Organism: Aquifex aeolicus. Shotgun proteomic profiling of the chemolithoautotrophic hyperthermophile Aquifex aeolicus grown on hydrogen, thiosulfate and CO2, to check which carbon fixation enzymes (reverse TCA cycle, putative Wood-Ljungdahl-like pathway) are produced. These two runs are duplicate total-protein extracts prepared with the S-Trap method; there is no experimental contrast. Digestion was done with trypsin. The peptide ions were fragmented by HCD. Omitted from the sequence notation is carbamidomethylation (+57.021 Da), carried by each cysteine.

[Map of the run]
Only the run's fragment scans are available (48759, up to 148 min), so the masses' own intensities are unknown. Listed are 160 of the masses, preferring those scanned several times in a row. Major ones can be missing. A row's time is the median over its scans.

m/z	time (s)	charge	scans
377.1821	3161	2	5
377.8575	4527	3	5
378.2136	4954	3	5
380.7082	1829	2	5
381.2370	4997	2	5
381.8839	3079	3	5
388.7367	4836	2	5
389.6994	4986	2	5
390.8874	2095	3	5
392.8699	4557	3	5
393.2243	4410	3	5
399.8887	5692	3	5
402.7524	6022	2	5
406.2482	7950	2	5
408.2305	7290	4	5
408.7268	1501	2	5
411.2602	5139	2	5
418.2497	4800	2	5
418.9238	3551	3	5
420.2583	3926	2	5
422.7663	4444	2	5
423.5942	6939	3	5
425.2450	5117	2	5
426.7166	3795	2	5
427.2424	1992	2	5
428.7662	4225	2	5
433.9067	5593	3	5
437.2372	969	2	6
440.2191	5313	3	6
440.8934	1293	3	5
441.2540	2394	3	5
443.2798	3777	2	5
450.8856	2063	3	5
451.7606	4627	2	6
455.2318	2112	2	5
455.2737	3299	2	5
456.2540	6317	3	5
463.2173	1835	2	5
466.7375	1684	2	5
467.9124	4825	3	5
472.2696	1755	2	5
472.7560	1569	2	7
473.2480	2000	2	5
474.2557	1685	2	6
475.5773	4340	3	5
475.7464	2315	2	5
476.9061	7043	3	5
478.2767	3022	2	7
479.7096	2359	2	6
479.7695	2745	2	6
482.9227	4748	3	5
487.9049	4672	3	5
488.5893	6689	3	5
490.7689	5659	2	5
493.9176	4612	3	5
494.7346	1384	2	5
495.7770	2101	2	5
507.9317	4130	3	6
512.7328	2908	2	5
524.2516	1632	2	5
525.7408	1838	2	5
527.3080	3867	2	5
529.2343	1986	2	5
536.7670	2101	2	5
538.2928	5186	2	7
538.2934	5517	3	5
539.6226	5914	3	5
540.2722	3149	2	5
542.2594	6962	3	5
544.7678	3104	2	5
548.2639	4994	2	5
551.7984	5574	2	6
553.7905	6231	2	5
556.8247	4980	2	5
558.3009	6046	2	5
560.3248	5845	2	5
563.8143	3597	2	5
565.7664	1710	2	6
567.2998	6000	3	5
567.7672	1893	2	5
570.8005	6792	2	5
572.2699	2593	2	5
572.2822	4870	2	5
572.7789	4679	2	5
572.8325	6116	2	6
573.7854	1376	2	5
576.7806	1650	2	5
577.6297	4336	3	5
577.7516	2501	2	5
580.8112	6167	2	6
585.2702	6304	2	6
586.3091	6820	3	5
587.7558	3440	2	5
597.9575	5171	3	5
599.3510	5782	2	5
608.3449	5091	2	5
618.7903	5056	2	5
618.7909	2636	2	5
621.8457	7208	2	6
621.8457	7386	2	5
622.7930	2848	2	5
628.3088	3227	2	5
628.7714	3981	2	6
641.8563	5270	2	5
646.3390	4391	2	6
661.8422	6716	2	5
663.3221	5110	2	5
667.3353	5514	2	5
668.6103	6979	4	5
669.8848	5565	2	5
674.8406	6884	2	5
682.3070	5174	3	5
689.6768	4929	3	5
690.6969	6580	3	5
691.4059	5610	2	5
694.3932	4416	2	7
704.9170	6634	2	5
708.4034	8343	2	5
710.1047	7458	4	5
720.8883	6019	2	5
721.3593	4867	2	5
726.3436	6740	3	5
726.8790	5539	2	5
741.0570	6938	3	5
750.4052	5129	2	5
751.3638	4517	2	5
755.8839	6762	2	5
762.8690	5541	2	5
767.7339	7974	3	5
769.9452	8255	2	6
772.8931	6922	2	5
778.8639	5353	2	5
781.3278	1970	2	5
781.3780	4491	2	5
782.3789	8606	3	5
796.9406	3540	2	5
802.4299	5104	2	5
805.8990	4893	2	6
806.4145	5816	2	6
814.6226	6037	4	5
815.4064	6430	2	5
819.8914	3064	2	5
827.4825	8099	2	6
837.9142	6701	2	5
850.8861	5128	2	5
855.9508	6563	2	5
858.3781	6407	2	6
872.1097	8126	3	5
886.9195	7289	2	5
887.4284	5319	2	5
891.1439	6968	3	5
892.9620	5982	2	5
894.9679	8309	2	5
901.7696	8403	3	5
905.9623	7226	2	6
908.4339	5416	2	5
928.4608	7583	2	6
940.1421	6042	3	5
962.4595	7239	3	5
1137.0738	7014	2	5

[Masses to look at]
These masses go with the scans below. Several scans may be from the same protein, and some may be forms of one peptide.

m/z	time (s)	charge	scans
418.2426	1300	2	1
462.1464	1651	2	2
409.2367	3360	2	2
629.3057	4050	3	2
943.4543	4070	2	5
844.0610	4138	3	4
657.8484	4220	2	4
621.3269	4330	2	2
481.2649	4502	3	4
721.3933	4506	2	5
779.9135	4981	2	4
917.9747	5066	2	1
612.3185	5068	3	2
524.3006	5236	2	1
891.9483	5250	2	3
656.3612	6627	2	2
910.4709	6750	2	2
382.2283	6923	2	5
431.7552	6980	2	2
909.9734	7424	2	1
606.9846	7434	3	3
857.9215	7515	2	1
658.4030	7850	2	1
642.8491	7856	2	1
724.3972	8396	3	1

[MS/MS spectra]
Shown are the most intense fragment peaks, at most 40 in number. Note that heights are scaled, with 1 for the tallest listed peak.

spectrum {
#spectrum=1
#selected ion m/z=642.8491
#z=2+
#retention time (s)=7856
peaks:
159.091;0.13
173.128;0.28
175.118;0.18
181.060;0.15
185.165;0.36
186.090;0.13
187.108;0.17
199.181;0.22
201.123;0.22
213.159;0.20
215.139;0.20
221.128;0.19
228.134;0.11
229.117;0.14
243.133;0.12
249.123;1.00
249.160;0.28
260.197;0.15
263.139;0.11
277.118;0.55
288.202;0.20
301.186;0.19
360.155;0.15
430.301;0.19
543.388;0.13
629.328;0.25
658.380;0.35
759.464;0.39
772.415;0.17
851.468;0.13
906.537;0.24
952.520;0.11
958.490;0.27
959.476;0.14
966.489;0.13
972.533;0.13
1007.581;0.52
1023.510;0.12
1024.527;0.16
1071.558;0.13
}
Proposed sequence: FETFTDLGLIK isolated at M+1
Confidence: confident
From: Mannose-1-phosphate guanyltransferase (mpg, O66933)
Fragment ions:
m/z 260.197: y2
m/z 430.301: y4
m/z 543.388: y5
m/z 759.464: y7
m/z 906.537: y8
m/z 1007.581: y9
m/z 277.118: b2
m/z 360.155: b3-H2O
m/z 249.123: a2

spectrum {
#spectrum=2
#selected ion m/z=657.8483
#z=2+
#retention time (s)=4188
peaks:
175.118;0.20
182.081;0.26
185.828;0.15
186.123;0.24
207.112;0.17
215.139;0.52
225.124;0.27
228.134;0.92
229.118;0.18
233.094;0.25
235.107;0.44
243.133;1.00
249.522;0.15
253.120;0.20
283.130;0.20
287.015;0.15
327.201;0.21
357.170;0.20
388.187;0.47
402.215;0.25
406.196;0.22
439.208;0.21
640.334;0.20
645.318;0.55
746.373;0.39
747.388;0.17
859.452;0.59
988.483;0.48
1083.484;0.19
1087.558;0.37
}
Proposed sequence: INVELTPDNATK
Confidence: fairly confident
From: Mannose-1-phosphate guanyltransferase (mpg, O66933)
Fragment ions:
m/z 645.318: y6
m/z 859.452: y8
m/z 988.483: y9
m/z 1087.558: y10
m/z 228.134: b2
m/z 327.201: b3

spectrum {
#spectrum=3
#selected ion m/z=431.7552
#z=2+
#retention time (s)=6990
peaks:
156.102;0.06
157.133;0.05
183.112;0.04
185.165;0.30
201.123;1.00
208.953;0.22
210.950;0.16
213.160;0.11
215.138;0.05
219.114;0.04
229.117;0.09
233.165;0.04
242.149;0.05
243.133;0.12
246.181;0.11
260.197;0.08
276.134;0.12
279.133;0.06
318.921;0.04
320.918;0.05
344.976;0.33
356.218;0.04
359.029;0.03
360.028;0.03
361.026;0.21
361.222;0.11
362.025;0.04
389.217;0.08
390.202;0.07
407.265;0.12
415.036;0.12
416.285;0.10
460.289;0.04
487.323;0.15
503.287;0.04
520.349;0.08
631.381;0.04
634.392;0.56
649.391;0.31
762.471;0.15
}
Proposed sequence: DIFAGLVK
Confidence: confident
From: Mannose-1-phosphate guanyltransferase (mpg, O66933)
Fragment ions:
m/z 246.181: y2
m/z 416.285: y4
m/z 487.323: y5
m/z 634.392: y6
m/z 229.117: b2
m/z 201.123: a2
m/z 242.149: AGL internal
m/z 276.134: FAG internal
m/z 389.217: IFAG internal
Likely also present: VLEIFLK/2 at m/z 431.28, with b2 213.160, y2 260.197, y3 407.265, y4 520.349, y5 649.391, y6 762.471

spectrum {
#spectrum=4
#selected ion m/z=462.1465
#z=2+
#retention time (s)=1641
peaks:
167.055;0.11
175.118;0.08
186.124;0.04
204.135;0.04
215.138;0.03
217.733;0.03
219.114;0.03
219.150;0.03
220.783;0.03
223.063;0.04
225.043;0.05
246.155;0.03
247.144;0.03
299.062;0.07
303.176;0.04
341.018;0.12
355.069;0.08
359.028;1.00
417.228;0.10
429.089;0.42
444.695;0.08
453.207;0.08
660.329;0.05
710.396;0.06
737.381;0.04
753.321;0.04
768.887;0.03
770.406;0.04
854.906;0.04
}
Proposed sequence: no peptide assigned

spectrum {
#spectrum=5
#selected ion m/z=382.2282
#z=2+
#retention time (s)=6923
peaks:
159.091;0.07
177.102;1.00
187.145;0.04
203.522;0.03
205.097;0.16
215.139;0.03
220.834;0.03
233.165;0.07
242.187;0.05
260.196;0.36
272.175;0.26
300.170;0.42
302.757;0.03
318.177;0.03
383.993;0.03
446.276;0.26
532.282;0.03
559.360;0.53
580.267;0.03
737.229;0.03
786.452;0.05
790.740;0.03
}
Proposed sequence: GFIKGNK
Confidence: tentative
Could also be: GIFKGNK [doubtful]
Two adjacent residues could be the other way round.
Fragment ions, taking the likeliest candidate:
m/z 559.360: y5
m/z 205.097: b2
m/z 318.177: b3
m/z 446.276: b4
m/z 300.170: b3-H2O
m/z 177.102: a2
m/z 242.187: IK internal

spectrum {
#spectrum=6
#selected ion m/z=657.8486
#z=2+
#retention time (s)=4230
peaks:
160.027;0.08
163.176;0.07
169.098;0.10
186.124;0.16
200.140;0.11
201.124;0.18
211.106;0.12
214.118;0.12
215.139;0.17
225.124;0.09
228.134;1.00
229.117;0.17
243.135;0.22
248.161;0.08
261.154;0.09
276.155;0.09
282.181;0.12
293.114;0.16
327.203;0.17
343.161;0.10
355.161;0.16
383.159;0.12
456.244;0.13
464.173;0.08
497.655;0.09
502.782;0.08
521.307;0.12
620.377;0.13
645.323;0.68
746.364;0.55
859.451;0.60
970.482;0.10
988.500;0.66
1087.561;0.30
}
Same precursor as scan 2. Shared peaks include scan 2's b2, b3, y6, y8, y9 and y10.
Proposed sequence: INVELTPDNATK
Confidence: confident
From: Mannose-1-phosphate guanyltransferase (mpg, O66933)
Fragment ions:
m/z 248.161: y2
m/z 645.323: y6
m/z 746.364: y7
m/z 859.451: y8
m/z 988.500: y9
m/z 1087.561: y10
m/z 228.134: b2
m/z 327.203: b3
m/z 456.244: b4
m/z 970.482: y9-H2O
m/z 211.106: b2-NH3
m/z 200.140: a2
m/z 186.124: NV-CO internal
m/z 201.124: VE-CO internal
m/z 214.118: NV internal
m/z 215.139: LT internal
m/z 225.124: EL-H2O internal
m/z 229.117: VE internal
m/z 243.135: EL internal
m/z 343.161: NVE internal

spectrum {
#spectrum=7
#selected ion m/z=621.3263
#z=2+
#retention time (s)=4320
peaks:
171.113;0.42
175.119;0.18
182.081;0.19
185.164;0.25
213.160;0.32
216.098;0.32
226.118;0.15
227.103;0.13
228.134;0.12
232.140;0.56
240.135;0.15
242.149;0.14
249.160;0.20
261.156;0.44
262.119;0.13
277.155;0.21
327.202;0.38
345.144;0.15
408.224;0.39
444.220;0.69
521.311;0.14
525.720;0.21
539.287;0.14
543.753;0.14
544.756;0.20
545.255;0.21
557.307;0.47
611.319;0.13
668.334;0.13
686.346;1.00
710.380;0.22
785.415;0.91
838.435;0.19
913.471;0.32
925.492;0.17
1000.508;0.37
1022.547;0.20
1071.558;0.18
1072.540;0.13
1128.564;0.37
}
Proposed sequence: IGASQVELPDGR
Confidence: confident
From: Translation initiation factor IF-2 (infB, O67825)
Fragment ions:
m/z 175.119: y1
m/z 232.140: y2
m/z 444.220: y4
m/z 557.307: y5
m/z 686.346: y6
m/z 785.415: y7
m/z 913.471: y8
m/z 1000.508: y9
m/z 1128.564: y11
m/z 171.113: b2
m/z 242.149: b3
m/z 539.287: b6-NH3
m/z 216.098: SQ internal
m/z 228.134: QV internal

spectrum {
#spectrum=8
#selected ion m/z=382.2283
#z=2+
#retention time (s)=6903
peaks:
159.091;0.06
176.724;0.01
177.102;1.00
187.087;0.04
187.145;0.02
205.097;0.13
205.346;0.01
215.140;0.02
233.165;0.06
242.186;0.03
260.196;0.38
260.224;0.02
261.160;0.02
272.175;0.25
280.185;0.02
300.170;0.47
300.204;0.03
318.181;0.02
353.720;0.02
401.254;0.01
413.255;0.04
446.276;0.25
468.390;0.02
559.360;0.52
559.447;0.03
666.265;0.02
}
Proposed sequence: GFIKGNK
Confidence: leaning
Fragment ions:
m/z 261.160: y2
m/z 559.360: y5
m/z 280.185: y5(2+)
m/z 353.720: y6(2+)
m/z 205.097: b2
m/z 318.181: b3
m/z 446.276: b4
m/z 187.087: b2-H2O
m/z 300.170: b3-H2O
m/z 177.102: a2
m/z 242.186: IK internal
m/z 413.255: IKGN internal

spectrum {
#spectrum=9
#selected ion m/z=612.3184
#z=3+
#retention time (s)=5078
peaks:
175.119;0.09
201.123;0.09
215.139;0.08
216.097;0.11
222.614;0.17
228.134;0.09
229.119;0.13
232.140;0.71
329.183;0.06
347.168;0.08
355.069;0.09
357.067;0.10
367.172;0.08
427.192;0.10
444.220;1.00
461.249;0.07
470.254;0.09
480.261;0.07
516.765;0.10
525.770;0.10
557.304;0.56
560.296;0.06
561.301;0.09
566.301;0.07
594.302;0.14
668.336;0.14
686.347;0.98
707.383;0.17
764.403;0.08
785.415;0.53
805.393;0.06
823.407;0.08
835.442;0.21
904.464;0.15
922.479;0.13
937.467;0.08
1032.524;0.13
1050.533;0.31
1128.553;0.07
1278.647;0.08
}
Against scan 7, the neutral mass is about 593.30 Da heavier. The peaks in common include scan 7's y1, y2, y4, y5, y6 and y7. Moved by the same mass: that scan's b2 to 764.403 (b8 here), b3 to 835.442 (b9 here).
Proposed sequence: GGITQHIGASQVELPDGR
Confidence: confident
From: Translation initiation factor IF-2 (infB, O67825)
Fragment ions:
m/z 175.119: y1
m/z 232.140: y2
m/z 347.168: y3
m/z 444.220: y4
m/z 222.614: y4(2+)
m/z 557.304: y5
m/z 686.347: y6
m/z 785.415: y7
m/z 228.134: b3
m/z 329.183: b4
m/z 594.302: b6
m/z 707.383: b7
m/z 764.403: b8
m/z 835.442: b9
m/z 922.479: b10
m/z 1050.533: b11
m/z 525.770: b11(2+)
m/z 1278.647: b13
m/z 427.192: y4-NH3
m/z 668.336: y6-H2O
m/z 904.464: b10-H2O
m/z 1032.524: b11-H2O
m/z 516.765: b11-H2O(2+)
m/z 566.301: b12-H2O(2+)
m/z 201.123: VE-CO internal
m/z 215.139: IT internal
m/z 216.097: SQ internal
m/z 229.119: VE internal
m/z 367.172: TQH internal

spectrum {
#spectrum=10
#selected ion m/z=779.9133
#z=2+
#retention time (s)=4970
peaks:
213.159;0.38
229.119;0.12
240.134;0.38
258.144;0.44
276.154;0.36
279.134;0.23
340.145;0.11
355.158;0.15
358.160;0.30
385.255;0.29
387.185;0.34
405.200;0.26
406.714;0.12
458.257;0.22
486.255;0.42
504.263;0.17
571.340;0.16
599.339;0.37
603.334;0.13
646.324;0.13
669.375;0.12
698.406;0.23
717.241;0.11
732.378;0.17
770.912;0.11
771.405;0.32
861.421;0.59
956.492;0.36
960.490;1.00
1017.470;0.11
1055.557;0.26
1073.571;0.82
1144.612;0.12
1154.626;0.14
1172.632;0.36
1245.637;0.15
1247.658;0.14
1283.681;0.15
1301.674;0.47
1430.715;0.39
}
Proposed sequence: KEEVIVEEVVEEK
Confidence: confident
From: Translation initiation factor IF-2 (infB, O67825)
Fragment ions:
m/z 276.154: y2
m/z 405.200: y3
m/z 504.263: y4
m/z 603.334: y5
m/z 732.378: y6
m/z 861.421: y7
m/z 960.490: y8
m/z 1073.571: y9
m/z 1172.632: y10
m/z 1301.674: y11
m/z 1430.715: y12
m/z 258.144: b2
m/z 387.185: b3
m/z 486.255: b4
m/z 599.339: b5
m/z 698.406: b6
m/z 956.492: b8
m/z 1055.557: b9
m/z 1154.626: b10
m/z 1283.681: b11
m/z 240.134: b2-H2O
m/z 458.257: a4
m/z 571.340: a5
m/z 770.912: prec-H2O(2+)
m/z 771.405: prec-NH3(2+)
m/z 213.159: VI internal
m/z 229.119: EV internal
m/z 358.160: EEV internal

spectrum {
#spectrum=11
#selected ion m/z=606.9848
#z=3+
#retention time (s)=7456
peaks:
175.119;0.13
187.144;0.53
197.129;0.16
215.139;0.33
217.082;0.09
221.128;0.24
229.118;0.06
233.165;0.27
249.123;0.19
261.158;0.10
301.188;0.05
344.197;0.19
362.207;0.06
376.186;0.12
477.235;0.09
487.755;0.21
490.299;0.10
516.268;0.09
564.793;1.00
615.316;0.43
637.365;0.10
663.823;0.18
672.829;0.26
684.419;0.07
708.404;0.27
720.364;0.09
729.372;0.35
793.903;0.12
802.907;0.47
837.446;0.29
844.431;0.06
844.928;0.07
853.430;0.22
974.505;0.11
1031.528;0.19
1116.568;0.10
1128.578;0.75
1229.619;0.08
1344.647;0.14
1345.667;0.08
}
Proposed sequence: ITFLDTPGHEAFTTLR
Confidence: confident
From: Translation initiation factor IF-2 (infB, O67825)
Fragment ions:
m/z 175.119: y1
m/z 490.299: y4
m/z 637.365: y5
m/z 708.404: y6
m/z 837.446: y7
m/z 974.505: y8
m/z 487.755: y8(2+)
m/z 1031.528: y9
m/z 516.268: y9(2+)
m/z 1128.578: y10
m/z 564.793: y10(2+)
m/z 1229.619: y11
m/z 615.316: y11(2+)
m/z 1344.647: y12
m/z 672.829: y12(2+)
m/z 729.372: y13(2+)
m/z 802.907: y14(2+)
m/z 853.430: y15(2+)
m/z 215.139: b2
m/z 362.207: b3
m/z 663.823: y12-H2O(2+)
m/z 720.364: y13-H2O(2+)
m/z 793.903: y14-H2O(2+)
m/z 844.431: y15-H2O(2+)
m/z 197.129: b2-H2O
m/z 344.197: b3-H2O
m/z 187.144: a2
m/z 217.082: DT internal
m/z 221.128: TF-CO internal
m/z 229.118: LD internal
m/z 233.165: FL-CO internal
m/z 249.123: TF internal
m/z 261.158: FL internal
m/z 376.186: FLD internal
m/z 477.235: TFLD internal
m/z 844.928: y15-H2O(2+) isotope

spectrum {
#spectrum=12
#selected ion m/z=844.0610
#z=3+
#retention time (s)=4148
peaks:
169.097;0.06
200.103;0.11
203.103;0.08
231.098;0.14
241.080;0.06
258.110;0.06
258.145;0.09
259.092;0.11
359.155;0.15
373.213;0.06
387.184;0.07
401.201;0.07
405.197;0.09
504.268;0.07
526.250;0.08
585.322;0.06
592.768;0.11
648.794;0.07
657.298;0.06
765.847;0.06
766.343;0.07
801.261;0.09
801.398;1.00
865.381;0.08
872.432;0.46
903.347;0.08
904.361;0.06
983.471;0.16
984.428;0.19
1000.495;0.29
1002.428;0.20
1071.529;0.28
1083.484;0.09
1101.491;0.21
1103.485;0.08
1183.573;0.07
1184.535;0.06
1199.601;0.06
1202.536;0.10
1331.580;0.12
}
Proposed sequence: EEEEKEEVVTEQAQAPAEVEEK
Confidence: confident
From: Translation initiation factor IF-2 (infB, O67825)
Fragment ions:
m/z 405.197: y3
m/z 203.103: y3(2+)
m/z 504.268: y4
m/z 801.398: y7
m/z 401.201: y7(2+)
m/z 872.432: y8
m/z 1000.495: y9
m/z 1071.529: y10
m/z 1199.601: y11
m/z 259.092: b2
m/z 903.347: b7
m/z 1002.428: b8
m/z 1101.491: b9
m/z 1202.536: b10
m/z 1331.580: b11
m/z 765.847: b13(2+)
m/z 865.381: b15(2+)
m/z 258.145: y2-H2O
m/z 387.184: y3-H2O
m/z 983.471: y9-NH3
m/z 241.080: b2-H2O
m/z 984.428: b8-H2O
m/z 1083.484: b9-H2O
m/z 1184.535: b10-H2O
m/z 592.768: b10-H2O(2+)
m/z 657.298: b11-H2O(2+)
m/z 231.098: a2
m/z 169.097: AP internal
m/z 200.103: QA internal
m/z 258.110: EQ internal
m/z 359.155: TEQ internal
m/z 526.250: PAEVE internal
m/z 766.343: b13(2+) isotope

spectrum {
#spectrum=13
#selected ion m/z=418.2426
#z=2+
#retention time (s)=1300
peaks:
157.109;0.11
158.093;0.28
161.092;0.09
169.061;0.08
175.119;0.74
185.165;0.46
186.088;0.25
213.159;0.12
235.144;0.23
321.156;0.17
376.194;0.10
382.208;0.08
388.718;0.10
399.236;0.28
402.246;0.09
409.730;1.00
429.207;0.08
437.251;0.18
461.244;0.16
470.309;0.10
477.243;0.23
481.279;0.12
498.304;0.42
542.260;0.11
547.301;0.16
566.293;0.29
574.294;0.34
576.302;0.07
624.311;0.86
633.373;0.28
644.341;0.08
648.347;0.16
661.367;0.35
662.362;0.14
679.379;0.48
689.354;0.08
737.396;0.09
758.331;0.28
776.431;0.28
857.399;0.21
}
Proposed sequence: unassigned

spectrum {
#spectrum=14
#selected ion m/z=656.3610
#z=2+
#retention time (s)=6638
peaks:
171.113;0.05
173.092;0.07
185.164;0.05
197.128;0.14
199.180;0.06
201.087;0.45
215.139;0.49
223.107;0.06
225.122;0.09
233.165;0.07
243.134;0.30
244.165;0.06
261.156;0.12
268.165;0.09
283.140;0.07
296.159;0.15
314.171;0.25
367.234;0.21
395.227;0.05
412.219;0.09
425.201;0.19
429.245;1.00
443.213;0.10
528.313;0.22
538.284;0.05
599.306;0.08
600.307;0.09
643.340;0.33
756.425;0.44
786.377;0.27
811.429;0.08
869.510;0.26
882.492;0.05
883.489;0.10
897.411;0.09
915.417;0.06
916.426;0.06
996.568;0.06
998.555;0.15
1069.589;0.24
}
Proposed sequence: ELAELLDVPANK
Confidence: confident
From: Translation initiation factor IF-2 (infB, O67825)
Fragment ions:
m/z 261.156: y2
m/z 429.245: y4
m/z 528.313: y5
m/z 643.340: y6
m/z 756.425: y7
m/z 869.510: y8
m/z 998.555: y9
m/z 1069.589: y10
m/z 243.134: b2
m/z 314.171: b3
m/z 443.213: b4
m/z 412.219: y4-NH3
m/z 225.122: b2-H2O
m/z 296.159: b3-H2O
m/z 425.201: b4-H2O
m/z 538.284: b5-H2O
m/z 215.139: a2
m/z 173.092: AE-CO internal
m/z 197.128: VP internal
m/z 201.087: AE internal
m/z 268.165: VPA internal
m/z 283.140: PAN internal

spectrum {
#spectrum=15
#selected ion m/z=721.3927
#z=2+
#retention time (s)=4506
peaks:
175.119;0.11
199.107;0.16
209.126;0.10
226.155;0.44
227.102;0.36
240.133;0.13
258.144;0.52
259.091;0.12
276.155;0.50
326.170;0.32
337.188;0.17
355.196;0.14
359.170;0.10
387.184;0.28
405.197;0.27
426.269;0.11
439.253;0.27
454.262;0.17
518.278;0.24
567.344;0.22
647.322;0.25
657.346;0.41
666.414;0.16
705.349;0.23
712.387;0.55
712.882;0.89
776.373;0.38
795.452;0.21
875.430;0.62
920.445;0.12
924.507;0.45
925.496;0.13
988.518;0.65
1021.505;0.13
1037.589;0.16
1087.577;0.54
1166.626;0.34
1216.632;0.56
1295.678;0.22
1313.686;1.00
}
Proposed sequence: KPEVIVEEIEEK
Confidence: confident
From: Translation initiation factor IF-2 (infB, O67825)
Fragment ions:
m/z 276.155: y2
m/z 405.197: y3
m/z 518.278: y4
m/z 647.322: y5
m/z 776.373: y6
m/z 875.430: y7
m/z 988.518: y8
m/z 1087.577: y9
m/z 1216.632: y10
m/z 1313.686: y11
m/z 657.346: y11(2+)
m/z 226.155: b2
m/z 355.196: b3
m/z 454.262: b4
m/z 567.344: b5
m/z 666.414: b6
m/z 795.452: b7
m/z 924.507: b8
m/z 1037.589: b9
m/z 1166.626: b10
m/z 1295.678: b11
m/z 258.144: y2-H2O
m/z 387.184: y3-H2O
m/z 209.126: b2-NH3
m/z 337.188: b3-H2O
m/z 426.269: a4
m/z 712.387: prec-H2O(2+)
m/z 712.882: prec-NH3(2+)
m/z 199.107: PE-CO internal
m/z 227.102: PE internal
m/z 259.091: EE internal
m/z 326.170: PEV internal
m/z 439.253: PEVI internal

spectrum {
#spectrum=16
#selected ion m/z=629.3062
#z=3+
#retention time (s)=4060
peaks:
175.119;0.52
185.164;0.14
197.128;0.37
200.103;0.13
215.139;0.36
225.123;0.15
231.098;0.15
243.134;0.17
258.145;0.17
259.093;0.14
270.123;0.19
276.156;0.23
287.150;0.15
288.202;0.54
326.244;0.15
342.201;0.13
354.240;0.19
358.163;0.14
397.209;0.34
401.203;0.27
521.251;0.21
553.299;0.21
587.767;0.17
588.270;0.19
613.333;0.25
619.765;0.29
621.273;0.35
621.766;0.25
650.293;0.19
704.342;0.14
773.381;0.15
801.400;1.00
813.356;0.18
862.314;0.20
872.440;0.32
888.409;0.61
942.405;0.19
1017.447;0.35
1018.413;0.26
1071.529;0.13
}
Compared with scan 12, the neutral mass is about 644.26 Da lighter. The peaks in common include that scan's b2, y7, y7(2+), y8 and y10. Shifted by that mass: scan 12's b8 to 358.163 (b3 here).
Proposed sequence: EEVVTEQAQAPAEVEEK
Confidence: fairly confident
From: Translation initiation factor IF-2 (infB, O67825)
Fragment ions:
m/z 276.156: y2
m/z 704.342: y6
m/z 801.400: y7
m/z 401.203: y7(2+)
m/z 872.440: y8
m/z 1071.529: y10
m/z 259.093: b2
m/z 358.163: b3
m/z 258.145: y2-H2O
m/z 231.098: a2
m/z 397.209: PAEV internal
Likely also present: QWEYEAM(+15.99)QR/2 at m/z 628.77, with y1 175.119, y4 521.251, y5 650.293, y6 813.356, y7 942.405

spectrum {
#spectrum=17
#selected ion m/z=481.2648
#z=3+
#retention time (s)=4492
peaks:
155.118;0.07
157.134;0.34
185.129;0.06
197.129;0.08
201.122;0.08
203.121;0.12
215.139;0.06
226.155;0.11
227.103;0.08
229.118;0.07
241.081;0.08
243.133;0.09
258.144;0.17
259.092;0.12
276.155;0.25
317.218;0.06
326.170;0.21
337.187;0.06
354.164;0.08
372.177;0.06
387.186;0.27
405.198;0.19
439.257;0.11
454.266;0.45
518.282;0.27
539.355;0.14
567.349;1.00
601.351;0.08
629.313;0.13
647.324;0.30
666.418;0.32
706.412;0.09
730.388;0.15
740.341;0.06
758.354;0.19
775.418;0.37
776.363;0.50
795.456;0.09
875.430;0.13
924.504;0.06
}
The same neutral mass as scan 15, at another charge and at about the same time. Shared peaks include scan 15's b7, b8, y2, y3, y4, y5, y6 and y7.
Proposed sequence: KPEVIVEEIEEK
Confidence: confident
From: Translation initiation factor IF-2 (infB, O67825)
Fragment ions:
m/z 276.155: y2
m/z 405.198: y3
m/z 518.282: y4
m/z 647.324: y5
m/z 776.363: y6
m/z 875.430: y7
m/z 226.155: b2
m/z 454.266: b4
m/z 567.349: b5
m/z 666.418: b6
m/z 795.456: b7
m/z 924.504: b8
m/z 258.144: y2-H2O
m/z 387.186: y3-H2O
m/z 629.313: y5-H2O
m/z 758.354: y6-H2O
m/z 337.187: b3-H2O
m/z 539.355: a5
m/z 201.122: EV-CO internal
m/z 215.139: EI-CO internal
m/z 227.103: PE internal
m/z 229.118: EV internal
m/z 241.081: EE-H2O internal
m/z 243.133: EI internal
m/z 259.092: EE internal
m/z 326.170: PEV internal
m/z 354.164: EEI-H2O internal
m/z 372.177: EEI internal
m/z 439.257: PEVI internal

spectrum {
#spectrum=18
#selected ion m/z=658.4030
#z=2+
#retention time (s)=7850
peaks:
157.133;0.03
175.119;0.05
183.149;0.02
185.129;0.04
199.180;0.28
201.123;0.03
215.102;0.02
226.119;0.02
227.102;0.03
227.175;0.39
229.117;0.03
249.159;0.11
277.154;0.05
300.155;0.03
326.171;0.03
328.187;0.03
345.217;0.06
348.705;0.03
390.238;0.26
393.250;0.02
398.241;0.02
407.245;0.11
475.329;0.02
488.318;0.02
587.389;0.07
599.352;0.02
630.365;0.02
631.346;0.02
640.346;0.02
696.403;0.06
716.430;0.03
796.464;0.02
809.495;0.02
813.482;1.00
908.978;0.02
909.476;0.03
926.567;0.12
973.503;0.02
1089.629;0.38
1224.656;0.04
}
Proposed sequence: IIYIPEVITVR
Confidence: confident
From: Translation initiation factor IF-2 (infB, O67825)
Fragment ions:
m/z 175.119: y1
m/z 488.318: y4
m/z 587.389: y5
m/z 716.430: y6
m/z 813.482: y7
m/z 407.245: y7(2+)
m/z 926.567: y8
m/z 1089.629: y9
m/z 227.175: b2
m/z 390.238: b3
m/z 398.241: y7-H2O(2+)
m/z 199.180: a2
m/z 201.123: TV internal
m/z 227.102: PE internal
m/z 229.117: EV internal
m/z 249.159: IY-CO internal
m/z 277.154: IY internal
m/z 326.171: PEV internal
Likely also present: VDLALAVEADGVHIGKDDLPPEVVR/4 at m/z 657.61, with b2 215.102, b3 328.187, y5 599.352, y6 696.403, y11 1224.656

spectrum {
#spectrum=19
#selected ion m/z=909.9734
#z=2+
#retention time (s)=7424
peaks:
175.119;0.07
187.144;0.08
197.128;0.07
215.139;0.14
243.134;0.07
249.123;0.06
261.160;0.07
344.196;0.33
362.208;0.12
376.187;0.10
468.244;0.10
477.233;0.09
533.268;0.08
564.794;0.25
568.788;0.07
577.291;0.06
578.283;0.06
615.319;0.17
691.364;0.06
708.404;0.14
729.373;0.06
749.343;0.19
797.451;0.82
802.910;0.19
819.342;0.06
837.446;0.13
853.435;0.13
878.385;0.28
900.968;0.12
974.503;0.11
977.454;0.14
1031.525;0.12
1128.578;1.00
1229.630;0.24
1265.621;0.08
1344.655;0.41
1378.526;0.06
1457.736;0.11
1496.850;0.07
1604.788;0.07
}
The same neutral mass as scan 11, at another charge. The peaks in common include scan 11's y10, y10(2+), y11, y11(2+), y12, y13(2+), y14(2+) and y15(2+).
Proposed sequence: ITFLDTPGHEAFTTLR
Confidence: confident
From: Translation initiation factor IF-2 (infB, O67825)
Fragment ions:
m/z 175.119: y1
m/z 708.404: y6
m/z 837.446: y7
m/z 974.503: y8
m/z 1031.525: y9
m/z 1128.578: y10
m/z 564.794: y10(2+)
m/z 1229.630: y11
m/z 615.319: y11(2+)
m/z 1344.655: y12
m/z 1457.736: y13
m/z 729.373: y13(2+)
m/z 802.910: y14(2+)
m/z 853.435: y15(2+)
m/z 215.139: b2
m/z 362.208: b3
m/z 691.364: b6
m/z 197.128: b2-H2O
m/z 344.196: b3-H2O
m/z 187.144: a2
m/z 900.968: prec-H2O(2+)
m/z 249.123: TF internal
m/z 261.160: FL internal
m/z 376.187: FLD internal
m/z 477.233: TFLD internal

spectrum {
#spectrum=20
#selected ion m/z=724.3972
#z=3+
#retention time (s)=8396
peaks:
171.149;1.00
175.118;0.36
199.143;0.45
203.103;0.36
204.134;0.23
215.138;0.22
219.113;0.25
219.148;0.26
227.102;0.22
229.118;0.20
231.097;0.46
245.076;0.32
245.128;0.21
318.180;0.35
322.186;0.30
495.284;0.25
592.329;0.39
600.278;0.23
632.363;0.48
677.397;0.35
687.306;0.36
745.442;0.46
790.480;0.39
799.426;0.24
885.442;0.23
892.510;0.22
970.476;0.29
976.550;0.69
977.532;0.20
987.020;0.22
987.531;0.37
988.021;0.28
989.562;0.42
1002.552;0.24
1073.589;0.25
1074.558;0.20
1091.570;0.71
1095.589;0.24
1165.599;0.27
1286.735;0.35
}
Proposed sequence: VVYDALHSPISPFISEVLGK
Confidence: fairly confident
From: Mannose-1-phosphate guanyltransferase (mpg, O66933)
Fragment ions:
m/z 204.134: y2
m/z 632.363: y6
m/z 745.442: y7
m/z 892.510: y8
m/z 989.562: y9
m/z 495.284: y9(2+)
m/z 1286.735: y12
m/z 987.020: y18(2+)
m/z 199.143: b2
m/z 885.442: b8
m/z 1095.589: b10
m/z 171.149: a2
m/z 322.186: ALH internal

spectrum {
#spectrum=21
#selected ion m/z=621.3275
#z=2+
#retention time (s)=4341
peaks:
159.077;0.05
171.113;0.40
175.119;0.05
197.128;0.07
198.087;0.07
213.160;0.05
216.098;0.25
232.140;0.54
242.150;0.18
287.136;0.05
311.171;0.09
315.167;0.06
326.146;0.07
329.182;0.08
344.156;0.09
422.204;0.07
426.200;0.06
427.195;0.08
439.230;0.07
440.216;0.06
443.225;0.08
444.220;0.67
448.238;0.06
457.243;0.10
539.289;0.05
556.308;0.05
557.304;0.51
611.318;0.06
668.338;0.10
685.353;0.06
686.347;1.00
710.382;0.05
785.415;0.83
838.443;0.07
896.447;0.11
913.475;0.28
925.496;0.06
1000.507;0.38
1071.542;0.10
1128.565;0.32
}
Same precursor as scan 7 and at about the same time. Shared peaks include scan 7's y2, y4, y5, y6, y7, y8, y9 and y11.
Proposed sequence: IGASQVELPDGR
Confidence: confident
From: Translation initiation factor IF-2 (infB, O67825)
Fragment ions:
m/z 175.119: y1
m/z 232.140: y2
m/z 444.220: y4
m/z 557.304: y5
m/z 686.347: y6
m/z 785.415: y7
m/z 913.475: y8
m/z 1000.507: y9
m/z 1071.542: y10
m/z 1128.565: y11
m/z 171.113: b2
m/z 242.150: b3
m/z 329.182: b4
m/z 457.243: b5
m/z 556.308: b6
m/z 685.353: b7
m/z 427.195: y4-NH3
m/z 896.447: y8-NH3
m/z 448.238: y8-H2O(2+)
m/z 311.171: b4-H2O
m/z 439.230: b5-H2O
m/z 440.216: b5-NH3
m/z 159.077: AS internal
m/z 198.087: SQ-H2O internal
m/z 216.098: SQ internal
m/z 287.136: ASQ internal
m/z 315.167: SQV internal
m/z 344.156: GASQ internal

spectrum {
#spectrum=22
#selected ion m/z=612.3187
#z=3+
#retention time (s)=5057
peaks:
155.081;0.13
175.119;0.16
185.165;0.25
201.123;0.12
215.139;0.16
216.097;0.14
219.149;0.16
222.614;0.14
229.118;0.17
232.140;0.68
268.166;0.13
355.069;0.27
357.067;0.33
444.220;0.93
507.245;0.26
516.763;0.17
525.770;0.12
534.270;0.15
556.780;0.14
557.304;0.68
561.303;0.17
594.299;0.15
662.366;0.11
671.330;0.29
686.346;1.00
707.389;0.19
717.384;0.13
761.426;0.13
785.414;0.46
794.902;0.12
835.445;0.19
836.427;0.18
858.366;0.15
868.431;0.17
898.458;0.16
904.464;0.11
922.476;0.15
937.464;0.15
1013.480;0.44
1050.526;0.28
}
The same precursor as scan 9 and at about the same time. Recurring here: scan 9's b11(2+), y1, y2, y4, y4(2+), y5, y6 and y7.
Proposed sequence: GGITQHIGASQVELPDGR
Confidence: confident
From: Translation initiation factor IF-2 (infB, O67825)
Fragment ions:
m/z 175.119: y1
m/z 232.140: y2
m/z 444.220: y4
m/z 222.614: y4(2+)
m/z 557.304: y5
m/z 686.346: y6
m/z 785.414: y7
m/z 594.299: b6
m/z 707.389: b7
m/z 835.445: b9
m/z 922.476: b10
m/z 1050.526: b11
m/z 525.770: b11(2+)
m/z 904.464: b10-H2O
m/z 516.763: b11-H2O(2+)
m/z 201.123: VE-CO internal
m/z 215.139: IT internal
m/z 216.097: SQ internal
m/z 229.118: VE internal

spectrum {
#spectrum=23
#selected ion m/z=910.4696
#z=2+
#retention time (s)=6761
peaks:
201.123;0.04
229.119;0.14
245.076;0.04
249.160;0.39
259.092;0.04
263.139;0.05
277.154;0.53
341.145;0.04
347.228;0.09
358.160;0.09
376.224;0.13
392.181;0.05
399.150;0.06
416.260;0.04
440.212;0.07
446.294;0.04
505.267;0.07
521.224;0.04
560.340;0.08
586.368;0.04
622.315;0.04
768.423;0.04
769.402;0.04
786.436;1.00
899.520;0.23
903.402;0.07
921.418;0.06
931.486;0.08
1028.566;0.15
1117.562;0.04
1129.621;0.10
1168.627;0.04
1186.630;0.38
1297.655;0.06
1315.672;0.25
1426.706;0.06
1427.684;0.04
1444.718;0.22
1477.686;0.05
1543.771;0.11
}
Proposed sequence: IYVEEGTEIPENVSLK
Confidence: confident
From: Mannose-1-phosphate guanyltransferase (mpg, O66933)
Fragment ions:
m/z 347.228: y3
m/z 446.294: y4
m/z 560.340: y5
m/z 786.436: y7
m/z 899.520: y8
m/z 1028.566: y9
m/z 1129.621: y10
m/z 1186.630: y11
m/z 1315.672: y12
m/z 1444.718: y13
m/z 1543.771: y14
m/z 277.154: b2
m/z 376.224: b3
m/z 505.267: b4
m/z 921.418: b8
m/z 768.423: y7-H2O
m/z 769.402: y7-NH3
m/z 1168.627: y11-H2O
m/z 1297.655: y12-H2O
m/z 1426.706: y13-H2O
m/z 1427.684: y13-NH3
m/z 903.402: b8-H2O
m/z 249.160: a2
m/z 201.123: SL internal
m/z 229.119: VE internal
m/z 259.092: EE internal
m/z 263.139: YV internal
m/z 341.145: PEN internal
m/z 358.160: VEE internal
m/z 392.181: YVE internal
m/z 440.212: PENV internal
m/z 521.224: YVEE internal
Likely also present: DEVGSDTWSEEGIIQR/2 at m/z 910.92, with b2 245.076, y3 416.260, y5 586.368, y8 931.486, y9 1117.562, y13 1477.686

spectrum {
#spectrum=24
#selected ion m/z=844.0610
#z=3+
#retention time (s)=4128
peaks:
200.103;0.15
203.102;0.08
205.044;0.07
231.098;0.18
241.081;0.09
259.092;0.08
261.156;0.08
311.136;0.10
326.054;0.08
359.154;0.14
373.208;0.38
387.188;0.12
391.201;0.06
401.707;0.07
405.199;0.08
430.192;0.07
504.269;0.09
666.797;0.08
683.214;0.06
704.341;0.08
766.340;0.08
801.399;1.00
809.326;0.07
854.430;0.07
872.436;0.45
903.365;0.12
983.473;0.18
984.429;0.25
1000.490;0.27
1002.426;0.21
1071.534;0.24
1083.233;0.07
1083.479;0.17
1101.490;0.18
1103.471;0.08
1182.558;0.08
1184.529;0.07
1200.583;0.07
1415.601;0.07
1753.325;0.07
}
Same precursor as scan 12 and at about the same time. Shared peaks include scan 12's b9, y3, y3(2+), y4, y7, y8, y9 and y10.
Proposed sequence: EEEEKEEVVTEQAQAPAEVEEK
Confidence: confident
From: Translation initiation factor IF-2 (infB, O67825)
Fragment ions:
m/z 405.199: y3
m/z 203.102: y3(2+)
m/z 504.269: y4
m/z 704.341: y6
m/z 801.399: y7
m/z 872.436: y8
m/z 1000.490: y9
m/z 1071.534: y10
m/z 259.092: b2
m/z 903.365: b7
m/z 1002.426: b8
m/z 1101.490: b9
m/z 387.188: y3-H2O
m/z 854.430: y8-H2O
m/z 983.473: y9-NH3
m/z 1182.558: y11-NH3
m/z 241.081: b2-H2O
m/z 984.429: b8-H2O
m/z 1083.479: b9-H2O
m/z 1184.529: b10-H2O
m/z 231.098: a2
m/z 200.103: QA internal
m/z 359.154: TEQ internal
m/z 430.192: TEQA internal

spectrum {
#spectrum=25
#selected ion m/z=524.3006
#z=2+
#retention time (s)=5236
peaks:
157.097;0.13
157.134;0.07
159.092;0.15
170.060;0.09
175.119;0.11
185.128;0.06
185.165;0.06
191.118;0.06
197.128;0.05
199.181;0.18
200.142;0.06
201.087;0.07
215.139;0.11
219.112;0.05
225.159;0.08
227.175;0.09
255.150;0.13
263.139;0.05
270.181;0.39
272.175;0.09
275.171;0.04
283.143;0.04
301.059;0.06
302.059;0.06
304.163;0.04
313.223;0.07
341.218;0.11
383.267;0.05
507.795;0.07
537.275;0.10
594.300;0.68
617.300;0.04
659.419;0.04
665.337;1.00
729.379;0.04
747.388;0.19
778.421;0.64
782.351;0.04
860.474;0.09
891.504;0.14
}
Proposed sequence: GVILAGGFGTR
Confidence: confident
From: Mannose-1-phosphate guanyltransferase (mpg, O66933)
Fragment ions:
m/z 175.119: y1
m/z 537.275: y5
m/z 594.300: y6
m/z 665.337: y7
m/z 778.421: y8
m/z 891.504: y9
m/z 157.097: b2
m/z 270.181: b3
m/z 383.267: b4
m/z 157.134: LA-CO internal
m/z 185.128: LA internal
m/z 199.181: IL-CO internal
m/z 227.175: IL internal

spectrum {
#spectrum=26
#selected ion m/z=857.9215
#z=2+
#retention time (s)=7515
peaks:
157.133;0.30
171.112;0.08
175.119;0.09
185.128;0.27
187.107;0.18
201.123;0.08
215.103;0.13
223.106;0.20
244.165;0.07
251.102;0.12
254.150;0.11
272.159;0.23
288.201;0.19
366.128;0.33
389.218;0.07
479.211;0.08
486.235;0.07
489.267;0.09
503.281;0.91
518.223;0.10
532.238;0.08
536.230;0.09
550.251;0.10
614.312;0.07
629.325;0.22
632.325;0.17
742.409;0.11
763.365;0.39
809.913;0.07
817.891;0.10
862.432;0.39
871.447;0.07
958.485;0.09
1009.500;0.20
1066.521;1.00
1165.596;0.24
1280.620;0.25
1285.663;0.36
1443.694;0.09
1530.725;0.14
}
Proposed sequence: ALSYDVGFVMEPSATK
Confidence: confident
From: Mannose-1-phosphate guanyltransferase (mpg, O66933)
Fragment ions:
m/z 503.281: y5
m/z 632.325: y6
m/z 763.365: y7
m/z 862.432: y8
m/z 1009.500: y9
m/z 1066.521: y10
m/z 1165.596: y11
m/z 1280.620: y12
m/z 1443.694: y13
m/z 1530.725: y14
m/z 185.128: b2
m/z 272.159: b3
m/z 550.251: b5
m/z 614.312: y6-H2O
m/z 254.150: b3-H2O
m/z 532.238: b5-H2O
m/z 157.133: a2
m/z 244.165: a3
m/z 187.107: DV-CO internal
m/z 201.123: LS internal
m/z 215.103: DV internal
m/z 223.106: SY-CO internal
m/z 251.102: SY internal
m/z 366.128: SYD internal
m/z 479.211: LSYD internal

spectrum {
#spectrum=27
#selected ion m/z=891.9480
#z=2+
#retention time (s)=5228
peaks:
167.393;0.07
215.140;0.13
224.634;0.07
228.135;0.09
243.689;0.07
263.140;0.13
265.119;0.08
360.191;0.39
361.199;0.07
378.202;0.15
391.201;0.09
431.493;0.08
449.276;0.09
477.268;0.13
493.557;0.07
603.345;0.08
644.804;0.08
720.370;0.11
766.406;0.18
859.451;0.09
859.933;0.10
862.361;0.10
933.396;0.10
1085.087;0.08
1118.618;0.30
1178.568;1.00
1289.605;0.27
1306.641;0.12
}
Proposed sequence: ITYVQPEADYGTAGAVK
Confidence: fairly confident
From: Mannose-1-phosphate guanyltransferase (mpg, O66933)
Fragment ions:
m/z 603.345: y7
m/z 766.406: y8
m/z 1178.568: y12
m/z 1306.641: y13
m/z 215.140: b2
m/z 378.202: b3
m/z 477.268: b4
m/z 1289.605: y13-NH3
m/z 644.804: y13-H2O(2+)
m/z 360.191: b3-H2O
m/z 449.276: a4
m/z 228.135: VQ internal
m/z 263.140: YV internal
m/z 265.119: TY internal

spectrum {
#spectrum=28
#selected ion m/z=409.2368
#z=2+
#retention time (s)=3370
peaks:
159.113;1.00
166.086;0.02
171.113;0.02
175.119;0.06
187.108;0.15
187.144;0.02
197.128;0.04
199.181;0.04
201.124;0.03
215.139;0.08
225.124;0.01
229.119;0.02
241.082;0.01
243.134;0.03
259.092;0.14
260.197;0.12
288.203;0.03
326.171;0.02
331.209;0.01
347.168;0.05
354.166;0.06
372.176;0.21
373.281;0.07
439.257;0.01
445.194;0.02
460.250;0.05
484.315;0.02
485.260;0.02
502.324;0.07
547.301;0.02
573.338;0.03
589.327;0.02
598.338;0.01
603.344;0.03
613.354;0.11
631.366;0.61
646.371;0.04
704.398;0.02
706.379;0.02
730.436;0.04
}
Proposed sequence: SVEELIK
Confidence: fairly confident
From: Translation initiation factor IF-2 (infB, O67825) (or a close relative)
Fragment ions:
m/z 260.197: y2
m/z 373.281: y3
m/z 502.324: y4
m/z 631.366: y5
m/z 730.436: y6
m/z 187.108: b2
m/z 445.194: b4
m/z 484.315: y4-H2O
m/z 613.354: y5-H2O
m/z 159.113: a2
m/z 201.124: VE-CO internal
m/z 215.139: EL-CO internal
m/z 225.124: EL-H2O internal
m/z 229.119: VE internal
m/z 241.082: EE-H2O internal
m/z 243.134: EL internal
m/z 259.092: EE internal
m/z 354.166: EEL-H2O internal
m/z 372.176: EEL internal
m/z 485.260: EELI internal

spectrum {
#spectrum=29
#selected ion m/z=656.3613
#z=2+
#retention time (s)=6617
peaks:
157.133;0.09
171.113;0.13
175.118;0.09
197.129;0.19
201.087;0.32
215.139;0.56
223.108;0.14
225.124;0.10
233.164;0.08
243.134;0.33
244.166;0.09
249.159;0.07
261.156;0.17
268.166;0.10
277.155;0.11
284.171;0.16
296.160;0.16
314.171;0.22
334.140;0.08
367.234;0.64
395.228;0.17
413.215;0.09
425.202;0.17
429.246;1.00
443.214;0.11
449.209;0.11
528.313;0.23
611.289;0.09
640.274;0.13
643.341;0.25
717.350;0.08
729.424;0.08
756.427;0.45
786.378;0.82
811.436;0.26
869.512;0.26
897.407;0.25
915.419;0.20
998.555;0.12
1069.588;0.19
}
The same precursor as scan 14 and at about the same time. Recurring here: scan 14's y2, y4, y5, y6, y7, y8, y9 and y10.
Proposed sequence: ELAELLDVPANK
Confidence: confident
From: Translation initiation factor IF-2 (infB, O67825)
Fragment ions:
m/z 261.156: y2
m/z 429.246: y4
m/z 528.313: y5
m/z 643.341: y6
m/z 756.427: y7
m/z 869.512: y8
m/z 998.555: y9
m/z 1069.588: y10
m/z 243.134: b2
m/z 314.171: b3
m/z 443.214: b4
m/z 225.124: b2-H2O
m/z 296.160: b3-H2O
m/z 425.202: b4-H2O
m/z 215.139: a2
m/z 197.129: VP internal
m/z 201.087: AE internal
m/z 268.166: VPA internal

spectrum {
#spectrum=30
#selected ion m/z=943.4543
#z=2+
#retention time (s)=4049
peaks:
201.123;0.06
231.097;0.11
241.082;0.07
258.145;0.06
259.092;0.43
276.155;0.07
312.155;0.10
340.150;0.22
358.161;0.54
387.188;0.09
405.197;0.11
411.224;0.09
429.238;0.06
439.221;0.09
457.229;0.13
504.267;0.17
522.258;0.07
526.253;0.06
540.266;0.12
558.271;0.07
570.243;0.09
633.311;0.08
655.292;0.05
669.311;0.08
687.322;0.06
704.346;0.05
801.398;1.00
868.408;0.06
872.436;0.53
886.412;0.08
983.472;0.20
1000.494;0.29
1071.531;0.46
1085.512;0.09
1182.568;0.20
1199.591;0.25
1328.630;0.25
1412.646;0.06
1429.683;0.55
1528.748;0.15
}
The same neutral mass as scan 16, at another charge and at about the same time. The peaks in common include that scan's b2, b3, y2, y6, y7, y8 and y10.
Proposed sequence: EEVVTEQAQAPAEVEEK
Confidence: confident
From: Translation initiation factor IF-2 (infB, O67825)
Fragment ions:
m/z 276.155: y2
m/z 405.197: y3
m/z 504.267: y4
m/z 633.311: y5
m/z 704.346: y6
m/z 801.398: y7
m/z 872.436: y8
m/z 1000.494: y9
m/z 1071.531: y10
m/z 1199.591: y11
m/z 1328.630: y12
m/z 1429.683: y13
m/z 1528.748: y14
m/z 259.092: b2
m/z 358.161: b3
m/z 457.229: b4
m/z 558.271: b5
m/z 687.322: b6
m/z 886.412: b8
m/z 1085.512: b10
m/z 1182.568: b11
m/z 258.145: y2-H2O
m/z 387.188: y3-H2O
m/z 983.472: y9-NH3
m/z 1412.646: y13-NH3
m/z 241.082: b2-H2O
m/z 340.150: b3-H2O
m/z 439.221: b4-H2O
m/z 540.266: b5-H2O
m/z 669.311: b6-H2O
m/z 868.408: b8-H2O
m/z 231.097: a2
m/z 201.123: VT internal
m/z 526.253: PAEVE internal
m/z 655.292: PAEVEE internal

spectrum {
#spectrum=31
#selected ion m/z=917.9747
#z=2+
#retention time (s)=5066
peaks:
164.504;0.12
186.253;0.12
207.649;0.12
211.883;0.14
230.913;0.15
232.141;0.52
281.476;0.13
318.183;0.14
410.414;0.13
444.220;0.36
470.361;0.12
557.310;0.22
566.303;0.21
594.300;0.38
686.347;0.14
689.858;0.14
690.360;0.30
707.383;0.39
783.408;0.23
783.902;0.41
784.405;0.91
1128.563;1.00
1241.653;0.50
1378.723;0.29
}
Same neutral mass as scan 22, at another charge and at about the same time. Recurring here: that scan's b6, b7, y2, y4, y5 and y6.
Proposed sequence: GGITQHIGASQVELPDGR
Confidence: fairly confident
From: Translation initiation factor IF-2 (infB, O67825)
Fragment ions:
m/z 232.141: y2
m/z 444.220: y4
m/z 557.310: y5
m/z 686.347: y6
m/z 1128.563: y11
m/z 1241.653: y12
m/z 689.858: y13(2+)
m/z 594.300: b6
m/z 707.383: b7
m/z 690.360: b7-NH3
m/z 566.303: b12-H2O(2+)

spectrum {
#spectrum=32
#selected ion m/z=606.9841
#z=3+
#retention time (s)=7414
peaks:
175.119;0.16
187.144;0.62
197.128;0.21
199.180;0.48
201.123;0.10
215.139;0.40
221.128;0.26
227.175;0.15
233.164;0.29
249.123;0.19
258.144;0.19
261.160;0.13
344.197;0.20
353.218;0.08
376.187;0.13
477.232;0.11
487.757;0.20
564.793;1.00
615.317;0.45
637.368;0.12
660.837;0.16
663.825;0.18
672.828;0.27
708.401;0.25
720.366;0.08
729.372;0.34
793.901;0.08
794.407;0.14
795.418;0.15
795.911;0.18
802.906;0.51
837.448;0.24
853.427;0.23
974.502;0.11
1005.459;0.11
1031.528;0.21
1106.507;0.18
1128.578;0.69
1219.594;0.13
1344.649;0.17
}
The same neutral mass as scan 19, in a different charge state and at about the same time. The peaks in common include that scan's y9, y10, y10(2+), y11(2+), y12, y13(2+), y14(2+) and y15(2+).
Proposed sequence: ITFLDTPGHEAFTTLR
Confidence: confident
From: Translation initiation factor IF-2 (infB, O67825)
Fragment ions:
m/z 175.119: y1
m/z 637.368: y5
m/z 708.401: y6
m/z 837.448: y7
m/z 974.502: y8
m/z 487.757: y8(2+)
m/z 1031.528: y9
m/z 1128.578: y10
m/z 564.793: y10(2+)
m/z 615.317: y11(2+)
m/z 1344.649: y12
m/z 672.828: y12(2+)
m/z 729.372: y13(2+)
m/z 802.906: y14(2+)
m/z 853.427: y15(2+)
m/z 215.139: b2
m/z 663.825: y12-H2O(2+)
m/z 720.366: y13-H2O(2+)
m/z 793.901: y14-H2O(2+)
m/z 197.128: b2-H2O
m/z 344.197: b3-H2O
m/z 187.144: a2
m/z 221.128: TF-CO internal
m/z 233.164: FL-CO internal
m/z 249.123: TF internal
m/z 261.160: FL internal
m/z 376.187: FLD internal
m/z 477.232: TFLD internal
m/z 794.407: y14-H2O(2+) isotope

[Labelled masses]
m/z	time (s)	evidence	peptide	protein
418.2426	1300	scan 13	not assigned	-
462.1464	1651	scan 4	not assigned	-
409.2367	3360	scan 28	SVEELIK	infB (or a close relative)
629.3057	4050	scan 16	EEVVTEQAQAPAEVEEK	infB
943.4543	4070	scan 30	EEVVTEQAQAPAEVEEK	infB
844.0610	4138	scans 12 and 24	EEEEKEEVVTEQAQAPAEVEEK	infB
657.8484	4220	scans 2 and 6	INVELTPDNATK	mpg
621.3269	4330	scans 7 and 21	IGASQVELPDGR	infB
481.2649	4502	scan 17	KPEVIVEEIEEK	infB
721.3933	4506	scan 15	KPEVIVEEIEEK	infB
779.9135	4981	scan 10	KEEVIVEEVVEEK	infB
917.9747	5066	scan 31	GGITQHIGASQVELPDGR	infB
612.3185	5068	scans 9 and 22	GGITQHIGASQVELPDGR	infB
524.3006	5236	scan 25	GVILAGGFGTR	mpg
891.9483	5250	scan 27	ITYVQPEADYGTAGAVK	mpg
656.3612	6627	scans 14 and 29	ELAELLDVPANK	infB
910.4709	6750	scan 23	IYVEEGTEIPENVSLK	mpg
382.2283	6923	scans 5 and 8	GFIKGNK (uncertain)	-
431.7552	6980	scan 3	DIFAGLVK	mpg
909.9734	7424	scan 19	ITFLDTPGHEAFTTLR	infB
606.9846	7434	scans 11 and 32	ITFLDTPGHEAFTTLR	infB
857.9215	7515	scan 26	ALSYDVGFVMEPSATK	mpg
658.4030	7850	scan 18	IIYIPEVITVR	infB
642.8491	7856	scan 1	FETFTDLGLIK isolated at M+1	mpg
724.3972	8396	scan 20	VVYDALHSPISPFISEVLGK	mpg

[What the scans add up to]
- Scans 1, 2, 3, 6, 20, 23, 25, 26 and 27: 8 peptides of Mannose-1-phosphate guanyltransferase (mpg, O66933). These scans cover residues 3-13, 74-90, 230-237, 252-267, 395-406, 517-527, 556-575 and 612-627 of its 831 residues.
- Scans 7, 9, 10, 11, 12, 14, 15, 16, 17, 18, 19, 21, 22, 24, 28, 29, 30, 31 and 32: 10 peptides of Translation initiation factor IF-2 (infB, O67825). These scans cover residues 61-82, 88-112, 127-133, 223-245, 339-356 and 358-373 of its 805 residues. 1 of the peptides could also come from a close relative.